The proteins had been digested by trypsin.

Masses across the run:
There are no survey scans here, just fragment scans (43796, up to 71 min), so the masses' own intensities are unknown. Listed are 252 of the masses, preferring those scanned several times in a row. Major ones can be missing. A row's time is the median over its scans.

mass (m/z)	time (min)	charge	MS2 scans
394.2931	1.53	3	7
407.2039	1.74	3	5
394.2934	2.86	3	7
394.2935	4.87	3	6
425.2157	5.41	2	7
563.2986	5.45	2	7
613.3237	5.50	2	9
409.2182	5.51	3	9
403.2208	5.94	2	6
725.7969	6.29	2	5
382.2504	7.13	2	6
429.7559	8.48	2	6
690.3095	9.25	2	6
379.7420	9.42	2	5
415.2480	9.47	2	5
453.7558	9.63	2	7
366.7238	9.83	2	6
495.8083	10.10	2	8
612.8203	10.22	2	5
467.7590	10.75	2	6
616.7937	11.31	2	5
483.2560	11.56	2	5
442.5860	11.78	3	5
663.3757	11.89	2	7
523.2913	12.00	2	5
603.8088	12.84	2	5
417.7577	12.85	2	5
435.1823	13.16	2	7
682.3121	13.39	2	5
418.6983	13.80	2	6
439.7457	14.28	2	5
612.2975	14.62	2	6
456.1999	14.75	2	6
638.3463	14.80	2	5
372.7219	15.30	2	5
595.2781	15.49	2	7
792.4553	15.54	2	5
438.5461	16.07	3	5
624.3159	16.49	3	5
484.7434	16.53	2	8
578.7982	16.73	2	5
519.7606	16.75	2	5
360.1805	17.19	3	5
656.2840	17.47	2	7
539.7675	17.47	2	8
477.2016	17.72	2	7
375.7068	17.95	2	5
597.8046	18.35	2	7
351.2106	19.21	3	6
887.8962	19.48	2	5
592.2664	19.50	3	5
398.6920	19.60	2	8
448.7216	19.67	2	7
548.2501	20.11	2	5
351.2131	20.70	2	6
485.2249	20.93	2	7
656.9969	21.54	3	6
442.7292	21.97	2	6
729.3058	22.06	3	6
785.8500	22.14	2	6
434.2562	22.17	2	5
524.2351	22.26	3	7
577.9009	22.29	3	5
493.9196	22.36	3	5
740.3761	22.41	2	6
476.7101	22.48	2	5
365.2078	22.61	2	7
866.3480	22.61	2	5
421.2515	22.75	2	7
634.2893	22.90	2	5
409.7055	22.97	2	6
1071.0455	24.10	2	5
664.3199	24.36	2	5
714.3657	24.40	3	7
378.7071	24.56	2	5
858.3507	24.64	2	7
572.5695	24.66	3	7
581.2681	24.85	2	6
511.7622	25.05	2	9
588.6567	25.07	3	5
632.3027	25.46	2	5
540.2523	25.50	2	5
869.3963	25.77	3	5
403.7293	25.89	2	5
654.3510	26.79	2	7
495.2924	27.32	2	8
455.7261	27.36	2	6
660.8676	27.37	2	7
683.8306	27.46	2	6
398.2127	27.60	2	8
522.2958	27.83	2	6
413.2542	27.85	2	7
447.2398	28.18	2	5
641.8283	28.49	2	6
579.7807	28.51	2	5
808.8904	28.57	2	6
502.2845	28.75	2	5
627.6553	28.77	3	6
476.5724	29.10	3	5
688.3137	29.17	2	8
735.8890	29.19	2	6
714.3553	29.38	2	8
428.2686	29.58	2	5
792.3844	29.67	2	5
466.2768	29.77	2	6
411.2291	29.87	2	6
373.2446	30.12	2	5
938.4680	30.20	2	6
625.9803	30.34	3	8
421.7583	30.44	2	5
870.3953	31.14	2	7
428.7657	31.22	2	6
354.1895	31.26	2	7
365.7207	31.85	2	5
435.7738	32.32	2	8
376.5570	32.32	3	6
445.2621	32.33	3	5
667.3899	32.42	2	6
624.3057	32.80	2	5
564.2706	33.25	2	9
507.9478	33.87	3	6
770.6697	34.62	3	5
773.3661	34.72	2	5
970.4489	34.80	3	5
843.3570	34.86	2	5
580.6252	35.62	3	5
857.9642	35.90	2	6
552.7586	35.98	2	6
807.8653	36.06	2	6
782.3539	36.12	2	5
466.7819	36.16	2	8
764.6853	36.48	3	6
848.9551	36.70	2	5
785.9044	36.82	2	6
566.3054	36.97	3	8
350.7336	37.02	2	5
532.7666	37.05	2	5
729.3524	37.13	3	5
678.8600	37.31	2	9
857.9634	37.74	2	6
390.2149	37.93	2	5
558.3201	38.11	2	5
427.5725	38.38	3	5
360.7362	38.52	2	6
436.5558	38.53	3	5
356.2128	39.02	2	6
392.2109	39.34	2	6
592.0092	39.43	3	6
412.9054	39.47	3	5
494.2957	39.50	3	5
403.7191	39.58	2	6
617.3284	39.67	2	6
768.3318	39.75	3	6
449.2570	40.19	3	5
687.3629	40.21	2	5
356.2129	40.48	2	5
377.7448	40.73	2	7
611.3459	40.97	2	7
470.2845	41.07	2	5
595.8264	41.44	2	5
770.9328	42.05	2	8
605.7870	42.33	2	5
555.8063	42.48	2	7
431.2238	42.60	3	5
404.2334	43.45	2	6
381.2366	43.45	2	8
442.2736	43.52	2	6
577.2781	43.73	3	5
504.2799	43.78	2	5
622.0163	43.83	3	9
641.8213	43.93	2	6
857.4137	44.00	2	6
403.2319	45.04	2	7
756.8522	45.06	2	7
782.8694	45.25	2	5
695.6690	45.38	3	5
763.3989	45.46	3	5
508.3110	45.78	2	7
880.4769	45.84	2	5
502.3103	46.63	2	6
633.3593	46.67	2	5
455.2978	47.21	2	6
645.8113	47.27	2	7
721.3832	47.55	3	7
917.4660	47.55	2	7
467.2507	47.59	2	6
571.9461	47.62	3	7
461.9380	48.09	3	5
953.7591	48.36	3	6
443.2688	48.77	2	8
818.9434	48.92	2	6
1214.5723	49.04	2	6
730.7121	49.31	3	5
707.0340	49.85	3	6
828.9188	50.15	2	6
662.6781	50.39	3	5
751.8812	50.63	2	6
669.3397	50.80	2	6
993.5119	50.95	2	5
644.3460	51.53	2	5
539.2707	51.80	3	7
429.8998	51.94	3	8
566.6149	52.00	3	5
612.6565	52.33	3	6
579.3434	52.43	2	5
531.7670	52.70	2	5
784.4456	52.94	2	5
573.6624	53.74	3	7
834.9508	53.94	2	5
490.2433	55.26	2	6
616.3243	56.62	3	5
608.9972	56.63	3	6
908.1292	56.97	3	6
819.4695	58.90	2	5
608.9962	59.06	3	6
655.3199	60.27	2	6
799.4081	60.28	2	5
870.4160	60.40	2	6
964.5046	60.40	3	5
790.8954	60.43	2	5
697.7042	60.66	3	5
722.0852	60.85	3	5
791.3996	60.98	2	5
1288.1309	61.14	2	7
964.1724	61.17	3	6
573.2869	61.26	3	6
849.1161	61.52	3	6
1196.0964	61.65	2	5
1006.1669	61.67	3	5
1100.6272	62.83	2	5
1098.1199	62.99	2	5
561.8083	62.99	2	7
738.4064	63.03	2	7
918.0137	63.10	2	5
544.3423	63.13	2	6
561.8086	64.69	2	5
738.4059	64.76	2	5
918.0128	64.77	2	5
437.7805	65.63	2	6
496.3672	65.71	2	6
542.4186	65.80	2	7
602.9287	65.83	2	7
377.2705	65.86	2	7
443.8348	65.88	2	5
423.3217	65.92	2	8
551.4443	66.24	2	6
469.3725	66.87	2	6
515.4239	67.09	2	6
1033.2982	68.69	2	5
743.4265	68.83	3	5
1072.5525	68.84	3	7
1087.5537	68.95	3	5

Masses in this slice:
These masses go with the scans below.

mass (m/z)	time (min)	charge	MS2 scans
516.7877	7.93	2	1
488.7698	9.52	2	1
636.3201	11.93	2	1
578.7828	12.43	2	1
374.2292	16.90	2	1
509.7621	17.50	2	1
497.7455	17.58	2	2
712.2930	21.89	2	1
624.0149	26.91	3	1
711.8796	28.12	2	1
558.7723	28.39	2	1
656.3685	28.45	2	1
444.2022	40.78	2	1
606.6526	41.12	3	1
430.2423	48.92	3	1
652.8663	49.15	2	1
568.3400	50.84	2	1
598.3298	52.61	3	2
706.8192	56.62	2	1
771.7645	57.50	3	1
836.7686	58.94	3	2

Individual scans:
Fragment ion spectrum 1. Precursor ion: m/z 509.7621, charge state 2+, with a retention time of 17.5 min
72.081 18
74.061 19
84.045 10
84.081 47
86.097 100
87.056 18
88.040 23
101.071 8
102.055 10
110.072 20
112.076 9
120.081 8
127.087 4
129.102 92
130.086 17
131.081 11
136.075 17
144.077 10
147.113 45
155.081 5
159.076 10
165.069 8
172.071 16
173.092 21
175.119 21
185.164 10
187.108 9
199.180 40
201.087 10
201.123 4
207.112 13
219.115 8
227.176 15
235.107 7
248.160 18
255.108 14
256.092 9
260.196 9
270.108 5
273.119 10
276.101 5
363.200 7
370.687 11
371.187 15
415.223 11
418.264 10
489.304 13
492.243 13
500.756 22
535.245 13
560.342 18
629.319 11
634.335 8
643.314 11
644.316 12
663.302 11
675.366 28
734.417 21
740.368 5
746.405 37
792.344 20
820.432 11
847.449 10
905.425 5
Peak assignments: 147.113 y(1) +K | 418.264 y(4) +LTG | 489.304 y(5) +A | 675.366 y(7) +EG | 746.405 y(8) +A | 273.119 b(3) +SQG | 129.102 y(1)-18 | 130.086 y(1)-17 | 187.108 y(2)-17 | 255.108 b(3)-18 | 256.092 b(3)-17 | 500.756 precursor-18(2+) | 74.061 imm T | 84.045 imm E-18 | 84.081 imm K-17 | 86.097 imm L/I | 101.071 imm Q | 102.055 imm E
Candidate sequences:
* SQGAEGALTGK (prob. 0.55)
* SGQAEGALTGK (prob. 0.15)
* other (prob. 0.30)
The peaks leave doubt about the order of one residue pair.

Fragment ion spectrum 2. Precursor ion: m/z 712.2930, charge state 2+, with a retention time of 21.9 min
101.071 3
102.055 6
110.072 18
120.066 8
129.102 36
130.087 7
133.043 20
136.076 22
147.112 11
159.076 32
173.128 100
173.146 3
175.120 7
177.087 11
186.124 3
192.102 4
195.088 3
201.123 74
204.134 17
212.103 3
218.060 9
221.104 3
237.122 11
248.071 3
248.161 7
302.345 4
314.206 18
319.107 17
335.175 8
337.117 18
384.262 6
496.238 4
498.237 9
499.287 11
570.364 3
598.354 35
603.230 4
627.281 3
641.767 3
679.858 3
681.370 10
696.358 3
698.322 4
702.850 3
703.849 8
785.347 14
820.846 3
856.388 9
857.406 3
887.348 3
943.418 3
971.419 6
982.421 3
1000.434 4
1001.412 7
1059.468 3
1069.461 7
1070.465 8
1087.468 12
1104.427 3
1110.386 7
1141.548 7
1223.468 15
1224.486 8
Peak assignments: 120.066 y(1) +T | 177.087 y(2) +G | 337.117 y(3) +C(cam) | 1110.386 y(10) | 1223.468 y(11) +L | 201.123 b(2) +TV | 314.206 b(3) +L | 696.358 b(6) +MNH | 856.388 b(7) +C(cam) | 943.418 b(8) +S | 1000.434 b(9) +G | 1087.468 b(10) +S | 102.055 y(1)-18 | 159.076 y(2)-18 | 319.107 y(3)-18 | 603.230 y(11)-18(2+) | 982.421 b(9)-18 | 1069.461 b(10)-18 | 173.128 a(2) | 1059.468 a(10) | 218.060 C(cam)G internal | 248.071 C(cam)S internal | 496.238 LMNH internal | 110.072 imm H | 133.043 imm C(cam) | 1070.465 b(10)-18 13C
Candidate sequences:
* TVLMNHC(cam)SGSC(cam)GT (prob. 0.99)

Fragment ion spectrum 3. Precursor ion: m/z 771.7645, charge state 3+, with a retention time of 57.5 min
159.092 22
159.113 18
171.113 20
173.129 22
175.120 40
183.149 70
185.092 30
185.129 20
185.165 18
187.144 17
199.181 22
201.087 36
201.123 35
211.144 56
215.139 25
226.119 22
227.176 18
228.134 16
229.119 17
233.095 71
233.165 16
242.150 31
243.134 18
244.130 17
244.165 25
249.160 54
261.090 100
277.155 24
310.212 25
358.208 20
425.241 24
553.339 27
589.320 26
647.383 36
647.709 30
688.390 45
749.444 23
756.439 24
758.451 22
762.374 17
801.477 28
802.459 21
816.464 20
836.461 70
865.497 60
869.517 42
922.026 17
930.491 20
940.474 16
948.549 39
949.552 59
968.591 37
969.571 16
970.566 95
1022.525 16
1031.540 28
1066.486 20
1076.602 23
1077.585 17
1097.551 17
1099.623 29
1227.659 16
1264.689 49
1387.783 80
Peak assignments: 589.320 y(5) | 688.390 y(6) +V | 801.477 y(7) +I | 948.549 y(8) +F | 1076.602 y(9) +Q | 1387.783 y(12) +PTI | 758.451 y(13)(2+) +K | 865.497 y(15)(2+) +VD | 922.026 y(16)(2+) +I | 970.566 y(17)(2+) +P | 261.090 b(2) +EM | 749.444 y(13)-18(2+) | 233.095 a(2) | 310.212 PIV internal | 425.241 PIVD internal | 553.339 PIVDK internal
Candidate sequences:
* EMLPIVDKPTIQFIVEEALK (prob. 0.99)

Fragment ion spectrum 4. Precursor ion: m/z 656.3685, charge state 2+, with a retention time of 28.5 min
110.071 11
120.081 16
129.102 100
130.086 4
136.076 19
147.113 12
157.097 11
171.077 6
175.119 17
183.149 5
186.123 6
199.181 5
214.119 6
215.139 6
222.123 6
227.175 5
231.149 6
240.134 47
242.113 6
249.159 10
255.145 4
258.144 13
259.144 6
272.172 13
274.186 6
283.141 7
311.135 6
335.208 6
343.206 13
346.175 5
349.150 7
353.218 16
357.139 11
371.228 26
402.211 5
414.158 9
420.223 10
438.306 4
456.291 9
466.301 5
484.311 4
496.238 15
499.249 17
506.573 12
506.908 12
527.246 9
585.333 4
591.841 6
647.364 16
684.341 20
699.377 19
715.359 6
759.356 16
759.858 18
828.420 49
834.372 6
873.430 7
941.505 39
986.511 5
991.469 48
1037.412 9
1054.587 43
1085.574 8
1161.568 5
Peak assignments: 175.119 y(1) +R | 272.172 y(2) +P | 343.206 y(3) +A | 456.291 y(4) +I | 585.333 y(5) +E | 699.377 y(6) +N | 828.420 y(7) +E | 941.505 y(8) +I | 1054.587 y(9) +L | 591.841 y(10)(2+) +K | 258.144 b(2) +EK | 371.228 b(3) +L | 484.311 b(4) +I | 255.145 y(2)-17 | 240.134 b(2)-18 | 353.218 b(3)-18 | 466.301 b(4)-18 | 647.364 precursor-18(2+)
Candidate sequences:
* EKLIENEIAPR (prob. 0.99)

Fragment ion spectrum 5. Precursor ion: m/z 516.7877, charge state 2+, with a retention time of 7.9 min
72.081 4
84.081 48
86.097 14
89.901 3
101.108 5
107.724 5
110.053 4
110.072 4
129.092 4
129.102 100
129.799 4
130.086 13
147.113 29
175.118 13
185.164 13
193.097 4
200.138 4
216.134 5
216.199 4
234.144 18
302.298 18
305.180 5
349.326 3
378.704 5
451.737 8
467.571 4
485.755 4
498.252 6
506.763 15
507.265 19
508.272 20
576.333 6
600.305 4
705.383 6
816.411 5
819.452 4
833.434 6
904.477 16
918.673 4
Peak assignments: 147.113 y(1) +K | 234.144 y(2) +S | 305.180 y(3) +A | 576.333 y(6) +GTI | 705.383 y(7) +E | 833.434 y(8) +Q | 904.477 y(9) +A | 200.138 b(2) +KA | 129.102 y(1)-18 | 130.086 y(1)-17 | 216.134 y(2)-18 | 816.411 y(8)-17 | 101.108 a(1) | 508.272 precursor-17(2+) | 84.081 imm K-17 | 86.097 imm L/I
Candidate sequences:
* KAQEGTIASK (prob. 0.99)

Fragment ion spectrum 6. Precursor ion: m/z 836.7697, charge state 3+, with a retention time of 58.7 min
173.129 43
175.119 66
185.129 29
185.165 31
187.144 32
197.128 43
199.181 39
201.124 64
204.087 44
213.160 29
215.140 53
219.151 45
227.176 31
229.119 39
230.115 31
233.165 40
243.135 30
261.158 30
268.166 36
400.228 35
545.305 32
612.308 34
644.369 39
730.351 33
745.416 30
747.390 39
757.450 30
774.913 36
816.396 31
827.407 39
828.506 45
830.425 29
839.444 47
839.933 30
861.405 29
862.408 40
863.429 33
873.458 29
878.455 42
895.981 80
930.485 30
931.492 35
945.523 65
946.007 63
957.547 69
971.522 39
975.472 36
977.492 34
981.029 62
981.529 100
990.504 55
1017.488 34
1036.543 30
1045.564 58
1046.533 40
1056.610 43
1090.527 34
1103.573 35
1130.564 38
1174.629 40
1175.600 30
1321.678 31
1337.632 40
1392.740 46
Peak assignments: no ion series assigned
Candidate sequences: no confident match

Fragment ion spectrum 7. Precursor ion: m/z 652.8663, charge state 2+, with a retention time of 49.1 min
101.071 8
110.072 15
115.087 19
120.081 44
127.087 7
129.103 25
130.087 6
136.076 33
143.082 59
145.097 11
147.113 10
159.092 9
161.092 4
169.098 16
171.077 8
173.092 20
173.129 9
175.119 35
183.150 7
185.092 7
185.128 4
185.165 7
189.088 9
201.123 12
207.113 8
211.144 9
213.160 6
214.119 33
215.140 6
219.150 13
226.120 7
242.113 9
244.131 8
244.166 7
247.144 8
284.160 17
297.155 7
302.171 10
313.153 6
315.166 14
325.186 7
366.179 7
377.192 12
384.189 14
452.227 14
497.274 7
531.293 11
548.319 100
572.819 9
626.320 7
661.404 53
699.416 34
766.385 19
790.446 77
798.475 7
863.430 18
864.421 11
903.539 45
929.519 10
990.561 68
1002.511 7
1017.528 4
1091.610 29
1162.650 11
Peak assignments: 175.119 y(1) +R | 548.319 y(4) +PLY | 661.404 y(5) +I | 790.446 y(6) +E | 990.561 y(8) +SL | 1091.610 y(9) +T | 1162.650 y(10) +A | 143.082 b(2) +AA | 214.119 b(3) +A | 315.166 b(4) +T | 531.293 y(4)-17 | 572.819 y(10)-18(2+) | 297.155 b(4)-18 | 384.189 b(5)-18 | 497.274 b(6)-18 | 626.320 b(7)-18 | 115.087 a(2) | 145.097 AT-28 internal | 161.092 TS-28 internal | 171.077 TS-18 internal | 173.092 AT internal | 173.129 SL-28 internal | 183.150 IP-28 internal | 189.088 TS internal | 201.123 SL internal | 211.144 IP internal | 226.120 AAT-18 internal | 244.131 AAT internal | 284.160 TSL-18 internal | 302.171 TSL internal | 136.076 imm Y
Candidate sequences:
* AAATSLEIPLYR (prob. 0.99)

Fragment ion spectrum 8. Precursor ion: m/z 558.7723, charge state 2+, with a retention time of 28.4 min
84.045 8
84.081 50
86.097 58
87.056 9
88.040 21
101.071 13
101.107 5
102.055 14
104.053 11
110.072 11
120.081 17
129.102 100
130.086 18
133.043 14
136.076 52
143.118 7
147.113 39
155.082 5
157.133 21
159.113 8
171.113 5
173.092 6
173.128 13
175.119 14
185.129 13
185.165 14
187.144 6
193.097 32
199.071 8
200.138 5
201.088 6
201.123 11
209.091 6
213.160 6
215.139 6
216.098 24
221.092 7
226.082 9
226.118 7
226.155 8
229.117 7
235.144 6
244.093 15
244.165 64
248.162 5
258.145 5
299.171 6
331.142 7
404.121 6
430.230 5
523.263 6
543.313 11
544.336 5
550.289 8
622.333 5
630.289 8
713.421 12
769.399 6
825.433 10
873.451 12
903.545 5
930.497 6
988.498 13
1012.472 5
Peak assignments: 147.113 y(1) +K | 244.165 y(2) +P | 430.230 y(4) +AD | 543.313 y(5) +L | 713.421 y(7) +GI | 873.451 y(8) +C(cam) | 244.093 b(2) +NE | 404.121 b(3) +C(cam) | 129.102 y(1)-18 | 130.086 y(1)-17 | 226.155 y(2)-18 | 226.082 b(2)-18 | 87.056 a(1) | 216.098 a(2) | 331.142 C(cam)GI internal | 84.045 imm E-18 | 84.081 imm K-17 | 86.097 imm L/I | 88.040 imm D | 101.107 imm K | 102.055 imm E | 133.043 imm C(cam)
Candidate sequences:
* NEC(cam)GILADPK (prob. 0.99)

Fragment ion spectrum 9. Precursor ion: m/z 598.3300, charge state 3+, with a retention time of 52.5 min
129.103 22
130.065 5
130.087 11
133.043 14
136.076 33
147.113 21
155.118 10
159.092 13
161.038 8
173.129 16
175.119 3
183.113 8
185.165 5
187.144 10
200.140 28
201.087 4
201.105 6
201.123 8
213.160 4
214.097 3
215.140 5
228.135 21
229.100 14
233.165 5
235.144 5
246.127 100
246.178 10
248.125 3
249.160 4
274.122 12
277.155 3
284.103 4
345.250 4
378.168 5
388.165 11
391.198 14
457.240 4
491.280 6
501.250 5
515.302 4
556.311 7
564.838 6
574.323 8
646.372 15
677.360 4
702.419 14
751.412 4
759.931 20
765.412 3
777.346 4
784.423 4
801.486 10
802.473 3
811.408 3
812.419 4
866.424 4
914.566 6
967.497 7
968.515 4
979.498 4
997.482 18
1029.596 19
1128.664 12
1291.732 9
Peak assignments: no ion series assigned
Candidate sequences: unassigned

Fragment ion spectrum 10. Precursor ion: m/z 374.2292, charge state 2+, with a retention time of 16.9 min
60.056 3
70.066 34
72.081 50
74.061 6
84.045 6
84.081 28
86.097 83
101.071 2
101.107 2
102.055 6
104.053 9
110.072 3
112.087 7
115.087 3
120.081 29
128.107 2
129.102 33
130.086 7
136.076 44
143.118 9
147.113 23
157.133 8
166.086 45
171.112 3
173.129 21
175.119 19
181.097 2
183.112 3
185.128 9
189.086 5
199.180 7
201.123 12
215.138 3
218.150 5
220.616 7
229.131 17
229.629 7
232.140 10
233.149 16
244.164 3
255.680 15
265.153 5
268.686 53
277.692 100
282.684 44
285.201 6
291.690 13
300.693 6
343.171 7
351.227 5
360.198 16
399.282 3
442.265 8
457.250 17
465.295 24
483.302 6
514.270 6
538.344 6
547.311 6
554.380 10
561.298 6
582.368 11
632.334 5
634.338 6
Peak assignments: no ion series assigned
Candidate sequences: no peptide assigned

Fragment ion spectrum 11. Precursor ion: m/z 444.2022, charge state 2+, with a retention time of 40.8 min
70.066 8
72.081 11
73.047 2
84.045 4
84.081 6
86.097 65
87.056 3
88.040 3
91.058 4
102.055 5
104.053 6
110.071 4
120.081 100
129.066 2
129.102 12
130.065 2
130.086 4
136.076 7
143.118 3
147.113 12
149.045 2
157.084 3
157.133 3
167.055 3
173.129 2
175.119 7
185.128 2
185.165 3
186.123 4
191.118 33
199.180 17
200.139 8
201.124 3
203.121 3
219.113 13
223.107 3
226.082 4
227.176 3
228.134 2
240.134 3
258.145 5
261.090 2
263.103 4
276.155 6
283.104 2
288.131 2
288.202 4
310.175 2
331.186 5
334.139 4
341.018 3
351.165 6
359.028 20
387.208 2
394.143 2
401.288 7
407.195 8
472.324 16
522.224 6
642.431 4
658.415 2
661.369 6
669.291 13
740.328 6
Peak assignments: 147.113 y(1) +K | 276.155 y(2) +E | 407.195 y(3) +M | 522.224 y(4) +D | 669.291 y(5) +F | 740.328 y(6) +A | 219.113 b(2) +FA | 129.102 y(1)-18 | 130.086 y(1)-17 | 258.145 y(2)-18 | 191.118 a(2) | 261.090 ME internal | 263.103 FD internal | 334.139 AFD internal | 394.143 FDM internal | 84.045 imm E-18 | 84.081 imm K-17 | 88.040 imm D | 102.055 imm E | 104.053 imm M | 120.081 imm F
Candidate sequences:
* FAFDMEK (prob. 0.99)

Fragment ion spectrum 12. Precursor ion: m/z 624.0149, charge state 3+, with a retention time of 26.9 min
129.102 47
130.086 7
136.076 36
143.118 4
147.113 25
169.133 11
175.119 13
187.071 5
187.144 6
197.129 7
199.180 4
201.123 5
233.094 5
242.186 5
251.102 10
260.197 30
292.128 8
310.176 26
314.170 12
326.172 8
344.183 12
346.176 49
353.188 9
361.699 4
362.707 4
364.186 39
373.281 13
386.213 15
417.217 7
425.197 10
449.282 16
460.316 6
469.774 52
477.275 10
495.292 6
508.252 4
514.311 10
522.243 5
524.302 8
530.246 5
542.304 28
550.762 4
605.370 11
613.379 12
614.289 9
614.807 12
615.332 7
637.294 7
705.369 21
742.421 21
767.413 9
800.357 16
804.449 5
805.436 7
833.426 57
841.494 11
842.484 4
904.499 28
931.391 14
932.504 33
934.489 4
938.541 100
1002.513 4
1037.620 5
Peak assignments: 175.119 y(1) +R | 386.213 y(3) +PN | 514.311 y(4) +K | 613.379 y(5) +V | 742.421 y(6) +E | 841.494 y(7) +V | 938.541 y(8) +P | 469.774 y(8)(2+) | 1037.620 y(9) +V | 542.304 b(6) | 705.369 b(7) +Y | 353.188 b(7)(2+) | 833.426 b(8) +Q | 417.217 b(8)(2+) | 932.504 b(9) +V | 362.707 y(6)-18(2+) | 344.183 b(7)-18(2+) | 805.436 a(8) | 904.499 a(9) | 169.133 VP-28 internal | 197.129 VP internal | 292.128 YQ internal | 326.172 PVE internal | 136.076 imm Y
Candidate sequences:
* RVGGATYQVPVEVKPNR (prob. 0.99)

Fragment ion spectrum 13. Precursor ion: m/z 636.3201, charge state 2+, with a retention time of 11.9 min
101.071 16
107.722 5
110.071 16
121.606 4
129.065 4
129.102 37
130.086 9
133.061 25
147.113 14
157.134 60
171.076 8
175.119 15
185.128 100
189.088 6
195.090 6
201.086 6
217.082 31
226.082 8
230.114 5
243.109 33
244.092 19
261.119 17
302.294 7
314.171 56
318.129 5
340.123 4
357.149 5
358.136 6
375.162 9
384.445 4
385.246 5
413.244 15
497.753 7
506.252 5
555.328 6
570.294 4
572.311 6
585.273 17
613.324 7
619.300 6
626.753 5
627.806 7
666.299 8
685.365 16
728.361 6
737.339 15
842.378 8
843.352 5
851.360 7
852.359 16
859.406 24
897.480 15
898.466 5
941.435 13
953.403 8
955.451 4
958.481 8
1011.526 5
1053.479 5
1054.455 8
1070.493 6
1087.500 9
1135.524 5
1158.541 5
Peak assignments: 133.061 y(1) +N | 261.119 y(2) +Q | 375.162 y(3) +N | 859.406 y(7) | 958.481 y(8) +V | 1087.500 y(9) +E | 1158.541 y(10) +A | 185.128 b(2) +LA | 314.171 b(3) +E | 413.244 b(4) +V | 897.480 b(8) | 1011.526 b(9) +N | 570.294 b(10)(2+) +Q | 243.109 y(2)-18 | 244.092 y(2)-17 | 357.149 y(3)-18 | 358.136 y(3)-17 | 842.378 y(7)-17 | 941.435 y(8)-17 | 1070.493 y(9)-17 | 497.753 b(9)-17(2+) | 157.134 a(2) | 385.246 a(4) | 627.806 precursor-17(2+) | 201.086 AE internal | 101.071 imm Q
Candidate sequences:
* LAEVKNNQNQN (prob. 0.99)

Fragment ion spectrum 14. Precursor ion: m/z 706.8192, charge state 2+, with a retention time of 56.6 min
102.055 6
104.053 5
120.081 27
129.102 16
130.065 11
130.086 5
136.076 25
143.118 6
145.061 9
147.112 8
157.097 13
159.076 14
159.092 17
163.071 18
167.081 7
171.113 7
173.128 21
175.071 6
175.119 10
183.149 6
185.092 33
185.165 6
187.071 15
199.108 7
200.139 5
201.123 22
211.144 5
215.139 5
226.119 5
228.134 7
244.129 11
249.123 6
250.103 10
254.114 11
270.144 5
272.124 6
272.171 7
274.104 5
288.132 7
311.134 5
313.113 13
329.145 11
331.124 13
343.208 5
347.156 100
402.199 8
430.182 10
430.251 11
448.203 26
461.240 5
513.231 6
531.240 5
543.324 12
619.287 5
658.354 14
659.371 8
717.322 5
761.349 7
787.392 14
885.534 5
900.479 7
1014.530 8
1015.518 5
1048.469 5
Peak assignments: 163.071 y(2) +SG | 250.103 y(3) +S | 347.156 y(4) +P | 448.203 y(5) +T | 187.071 b(2) +DA | 274.104 b(3) +S | 331.124 b(4) +G | 531.240 b(6) +VT | 145.061 y(2)-18 | 329.145 y(4)-18 | 717.322 y(7)-18 | 313.113 b(4)-18 | 513.231 b(6)-18 | 761.349 b(8)-18 | 1048.469 b(10)-18 | 159.076 a(2) | 129.102 GV-28 internal | 157.097 GV internal | 167.081 PS-18 internal | 171.113 TP-28 internal | 173.128 VT-28 internal | 175.071 SS internal | 185.092 PS internal | 199.108 TP internal | 201.123 VT internal | 226.119 SGV-18 internal | 244.129 SGV internal | 249.123 TF internal | 254.114 PSS-18 internal | 272.124 PSS internal | 288.132 TW internal | 120.081 imm F | 159.092 imm W
Candidate sequences:
* DASGVTFTWTPSSG (prob. 0.99)

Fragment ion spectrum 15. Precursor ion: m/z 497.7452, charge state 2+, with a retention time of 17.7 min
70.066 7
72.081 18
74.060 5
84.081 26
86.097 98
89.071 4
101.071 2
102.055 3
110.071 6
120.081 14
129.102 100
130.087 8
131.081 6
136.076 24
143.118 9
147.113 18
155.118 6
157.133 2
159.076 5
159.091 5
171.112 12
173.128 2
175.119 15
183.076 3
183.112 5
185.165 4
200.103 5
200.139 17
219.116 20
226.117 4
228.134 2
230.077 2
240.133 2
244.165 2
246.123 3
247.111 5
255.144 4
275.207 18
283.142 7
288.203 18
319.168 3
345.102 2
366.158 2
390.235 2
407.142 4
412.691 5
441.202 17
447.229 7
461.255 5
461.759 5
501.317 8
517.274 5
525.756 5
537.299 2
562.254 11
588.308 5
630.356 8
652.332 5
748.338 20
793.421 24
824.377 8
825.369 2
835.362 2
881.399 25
Peak assignments: 147.113 y(1) +K | 275.207 y(2) +K | 390.235 y(3) +D | 537.299 y(4) +F | 652.332 y(5) +D | 824.377 y(7) +GD | 412.691 y(7)(2+) | 881.399 y(8) +G | 441.202 y(8)(2+) | 171.112 b(2) +LG | 228.134 b(3) +G | 129.102 y(1)-18 | 130.087 y(1)-17 | 143.118 a(2) | 200.139 a(3) | 230.077 GGD internal | 345.102 GGDD internal | 84.081 imm K-17 | 86.097 imm L/I | 120.081 imm F
Candidate sequences:
* LGGDDFDKK (prob. 0.99)

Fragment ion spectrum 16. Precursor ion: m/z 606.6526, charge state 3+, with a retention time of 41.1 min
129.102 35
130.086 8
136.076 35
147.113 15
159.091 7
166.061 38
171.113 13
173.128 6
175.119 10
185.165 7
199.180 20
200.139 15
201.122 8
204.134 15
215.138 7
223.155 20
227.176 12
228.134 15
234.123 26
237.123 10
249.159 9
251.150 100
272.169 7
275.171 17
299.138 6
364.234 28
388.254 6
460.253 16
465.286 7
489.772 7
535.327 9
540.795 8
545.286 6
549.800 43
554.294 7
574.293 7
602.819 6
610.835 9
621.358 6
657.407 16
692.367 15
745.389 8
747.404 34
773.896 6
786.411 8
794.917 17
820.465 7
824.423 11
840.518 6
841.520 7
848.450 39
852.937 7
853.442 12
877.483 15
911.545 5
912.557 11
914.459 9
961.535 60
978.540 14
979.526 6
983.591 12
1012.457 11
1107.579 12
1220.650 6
Peak assignments: 147.113 y(1) +K | 657.407 y(6) | 820.465 y(7) +Y | 877.483 y(8) +G | 978.540 y(9) +T | 489.772 y(9)(2+) | 1107.579 y(10) +E | 554.294 y(10)(2+) | 1220.650 y(11) +L | 610.835 y(11)(2+) | 692.367 y(12)(2+) +Y | 773.896 y(13)(2+) +Y | 824.423 y(14)(2+) +T | 852.937 y(15)(2+) +G | 171.113 b(2) +LG | 129.102 y(1)-18 | 130.086 y(1)-17 | 545.286 y(10)-18(2+) | 136.076 imm Y | 853.442 y(15)(2+) 13C
Candidate sequences:
* LGTYYLETGYGIRPSK (prob. 0.99)
Likely also present: IHLTPDFIAGK [z=2] - 204.134 y(2) | 251.150 b(2) | 275.171 y(3) | 364.234 b(3) | 388.254 y(4) | 535.327 y(5) | 747.404 y(7) | 848.450 y(8) | 961.535 y(9)

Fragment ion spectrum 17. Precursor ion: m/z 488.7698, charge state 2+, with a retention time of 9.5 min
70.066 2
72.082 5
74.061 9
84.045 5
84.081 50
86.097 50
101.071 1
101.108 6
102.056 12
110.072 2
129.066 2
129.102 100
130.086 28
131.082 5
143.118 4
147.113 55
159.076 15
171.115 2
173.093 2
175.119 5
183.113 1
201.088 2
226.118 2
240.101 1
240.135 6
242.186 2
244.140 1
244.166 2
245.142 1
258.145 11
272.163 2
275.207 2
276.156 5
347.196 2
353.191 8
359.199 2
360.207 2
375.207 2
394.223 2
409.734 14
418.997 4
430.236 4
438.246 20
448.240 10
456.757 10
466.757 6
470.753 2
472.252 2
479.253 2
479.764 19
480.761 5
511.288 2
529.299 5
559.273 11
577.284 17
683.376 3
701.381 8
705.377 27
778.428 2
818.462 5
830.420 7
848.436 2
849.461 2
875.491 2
Peak assignments: 147.113 y(1) +K | 276.156 y(2) +E | 347.196 y(3) +A | 448.240 y(4) +T | 577.284 y(5) +E | 705.377 y(6) +K | 353.191 y(6)(2+) | 818.462 y(7) +I | 409.734 y(7)(2+) | 875.491 y(8) +G | 438.246 y(8)(2+) | 159.076 b(2) +TG | 272.163 b(3) +I | 529.299 b(5) +KE | 701.381 b(7) +TA | 830.420 b(8) +E | 129.102 y(1)-18 | 130.086 y(1)-17 | 258.145 y(2)-18 | 430.236 y(4)-18 | 559.273 y(5)-18 | 511.288 b(5)-18 | 683.376 b(7)-18 | 74.061 a(1) | 131.082 a(2) | 244.166 a(3) | 479.764 precursor-18(2+) | 143.118 GI-28 internal | 171.115 GI internal | 173.093 TA internal | 201.088 AE internal | 242.186 IK internal | 84.045 imm E-18 | 84.081 imm K-17 | 86.097 imm L/I | 101.108 imm K | 102.056 imm E
Candidate sequences:
* TGIKETAEK (prob. 0.99)

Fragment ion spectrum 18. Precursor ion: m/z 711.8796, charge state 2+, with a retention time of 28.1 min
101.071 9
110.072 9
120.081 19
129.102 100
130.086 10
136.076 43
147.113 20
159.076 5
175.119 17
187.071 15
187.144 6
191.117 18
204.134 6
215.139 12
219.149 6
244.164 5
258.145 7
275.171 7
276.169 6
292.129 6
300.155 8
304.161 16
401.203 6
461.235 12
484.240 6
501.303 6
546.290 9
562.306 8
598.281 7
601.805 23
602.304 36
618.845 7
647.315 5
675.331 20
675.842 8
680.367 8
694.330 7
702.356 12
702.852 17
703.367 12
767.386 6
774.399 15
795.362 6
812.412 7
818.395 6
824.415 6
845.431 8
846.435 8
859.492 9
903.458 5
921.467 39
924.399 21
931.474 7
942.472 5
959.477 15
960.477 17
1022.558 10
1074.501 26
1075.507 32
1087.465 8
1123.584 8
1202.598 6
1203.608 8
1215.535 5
Peak assignments: 147.113 y(1) +K | 275.171 y(2) +Q | 859.492 y(7) | 1022.558 y(8) +Y | 562.306 y(9)(2+) +T | 618.845 y(10)(2+) +L | 187.071 b(2) +GE | 300.155 b(3) +L | 401.203 b(4) +T | 129.102 y(1)-18 | 130.086 y(1)-17 | 258.145 y(2)-17 | 159.076 a(2) | 703.367 precursor-17(2+) | 101.071 imm Q | 136.076 imm Y
Candidate sequences:
* GELTYEDKVIQK (prob. 0.99)
Likely also present: GVC(cam)VHGNAEYQPGSPVYSSK [z=3] - 484.240 y(4) | 824.415 y(8) | 921.467 y(9) | 924.399 b(9) | 1087.465 b(10)

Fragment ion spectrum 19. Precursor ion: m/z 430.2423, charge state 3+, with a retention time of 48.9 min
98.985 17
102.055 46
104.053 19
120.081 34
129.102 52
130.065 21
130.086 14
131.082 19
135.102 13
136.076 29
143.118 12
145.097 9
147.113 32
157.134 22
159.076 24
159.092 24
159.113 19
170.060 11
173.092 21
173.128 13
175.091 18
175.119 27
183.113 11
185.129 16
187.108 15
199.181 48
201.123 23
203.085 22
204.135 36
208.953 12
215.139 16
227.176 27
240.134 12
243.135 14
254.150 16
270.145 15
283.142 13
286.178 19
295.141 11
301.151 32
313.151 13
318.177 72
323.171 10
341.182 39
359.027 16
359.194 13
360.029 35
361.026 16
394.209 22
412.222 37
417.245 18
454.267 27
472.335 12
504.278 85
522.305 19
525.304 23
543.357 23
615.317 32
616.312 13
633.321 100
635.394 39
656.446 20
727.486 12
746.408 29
Peak assignments: 147.113 y(1) +K | 204.135 y(2) +G | 318.177 y(3) +N | 417.245 y(4) +V | 504.278 y(5) +S | 633.321 y(6) +E | 746.408 y(7) +I | 159.076 b(2) +AS | 359.194 b(4) +VT | 129.102 y(1)-18 | 130.086 y(1)-17 | 187.108 y(2)-17 | 301.151 y(3)-17 | 615.317 y(6)-18 | 240.134 b(3)-18 | 341.182 b(4)-18 | 412.222 b(5)-18 | 525.304 b(6)-18 | 131.082 a(2) | 145.097 TA-28 internal | 157.134 AL-28 internal | 173.092 TA internal | 173.128 VT-28 internal | 183.113 VT-18 internal | 185.129 AL internal | 199.181 LI-28 internal | 201.123 VT internal | 215.139 IE-28 internal | 227.176 LI internal | 243.135 IE internal | 286.178 TAL internal | 102.055 imm E
Candidate sequences:
* ASVTALIESVNGK (prob. 0.99)

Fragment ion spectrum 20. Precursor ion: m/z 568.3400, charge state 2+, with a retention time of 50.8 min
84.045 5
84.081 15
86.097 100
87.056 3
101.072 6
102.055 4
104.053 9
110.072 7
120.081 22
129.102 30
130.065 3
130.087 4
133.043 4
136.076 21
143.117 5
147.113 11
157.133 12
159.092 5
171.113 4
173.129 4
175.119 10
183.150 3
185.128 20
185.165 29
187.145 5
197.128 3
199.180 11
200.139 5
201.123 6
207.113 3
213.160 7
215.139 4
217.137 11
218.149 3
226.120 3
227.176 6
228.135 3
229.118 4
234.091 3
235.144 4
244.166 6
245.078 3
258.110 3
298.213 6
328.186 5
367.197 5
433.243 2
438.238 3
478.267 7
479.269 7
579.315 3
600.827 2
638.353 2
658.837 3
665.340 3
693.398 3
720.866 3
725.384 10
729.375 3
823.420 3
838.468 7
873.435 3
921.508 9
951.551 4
Peak assignments: 147.113 y(1) +K | 367.197 y(3) +YG | 438.238 y(4) +A | 638.353 y(6) +SL | 725.384 y(7) +S | 838.468 y(8) +L | 951.551 y(9) +I | 185.128 b(2) +IA | 298.213 b(3) +I | 129.102 y(1)-18 | 130.087 y(1)-17 | 157.133 a(2) | 84.081 imm K-17 | 86.097 imm L/I | 136.076 imm Y
Candidate sequences:
* IAILSSLAYGK (prob. 0.99)

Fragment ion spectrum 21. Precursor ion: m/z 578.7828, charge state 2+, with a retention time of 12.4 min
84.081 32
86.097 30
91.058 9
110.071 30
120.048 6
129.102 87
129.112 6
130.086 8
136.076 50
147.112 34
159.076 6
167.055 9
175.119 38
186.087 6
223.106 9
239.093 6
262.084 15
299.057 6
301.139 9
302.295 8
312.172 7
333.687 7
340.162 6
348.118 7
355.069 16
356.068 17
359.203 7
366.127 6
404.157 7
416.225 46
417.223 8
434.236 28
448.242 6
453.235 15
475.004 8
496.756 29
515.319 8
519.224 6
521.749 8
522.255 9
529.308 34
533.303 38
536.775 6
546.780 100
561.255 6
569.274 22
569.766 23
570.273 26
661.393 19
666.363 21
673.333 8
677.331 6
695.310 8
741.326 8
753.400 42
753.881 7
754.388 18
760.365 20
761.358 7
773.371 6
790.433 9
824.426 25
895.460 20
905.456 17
Peak assignments: 175.119 y(1) +R | 359.203 y(3) +PS | 416.225 y(4) +G | 529.308 y(5) +L | 666.363 y(6) +H | 333.687 y(6)(2+) | 753.400 y(7) +S | 824.426 y(8) +A | 895.460 y(9) +A | 448.242 y(9)(2+) | 521.749 y(10)(2+) +M(ox) | 262.084 b(3) +GGM(ox) | 404.157 b(5) +AA | 741.326 b(8) +SHL | 340.162 b(5)-64 | 677.331 b(8)-64 | 546.780 precursor-64(2+) | 569.766 precursor-18(2+) | 570.273 precursor-17(2+) | 86.097 imm L/I | 110.071 imm H | 129.112 imm R | 522.255 y(10)(2+) 13C
Candidate sequences:
* GGM(ox)AASHLGPSR (prob. 0.99)

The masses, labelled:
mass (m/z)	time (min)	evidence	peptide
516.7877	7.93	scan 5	KAQEGTIASK
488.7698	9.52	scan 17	TGIKETAEK
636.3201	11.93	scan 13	LAEVKNNQNQN
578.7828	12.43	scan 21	GGM(ox)AASHLGPSR
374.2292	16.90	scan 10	unassigned
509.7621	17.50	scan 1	SQGAEGALTGK (uncertain)
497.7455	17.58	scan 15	LGGDDFDKK
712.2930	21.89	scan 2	TVLMNHC(cam)SGSC(cam)GT
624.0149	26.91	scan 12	RVGGATYQVPVEVKPNR
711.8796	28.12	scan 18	GELTYEDKVIQK
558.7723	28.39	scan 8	NEC(cam)GILADPK
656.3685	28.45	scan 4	EKLIENEIAPR
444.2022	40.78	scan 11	FAFDMEK
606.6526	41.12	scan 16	LGTYYLETGYGIRPSK
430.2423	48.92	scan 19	ASVTALIESVNGK
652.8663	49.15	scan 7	AAATSLEIPLYR
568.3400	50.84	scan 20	IAILSSLAYGK
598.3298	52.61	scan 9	unassigned
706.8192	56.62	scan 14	DASGVTFTWTPSSG
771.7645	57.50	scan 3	EMLPIVDKPTIQFIVEEALK
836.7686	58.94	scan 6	unassigned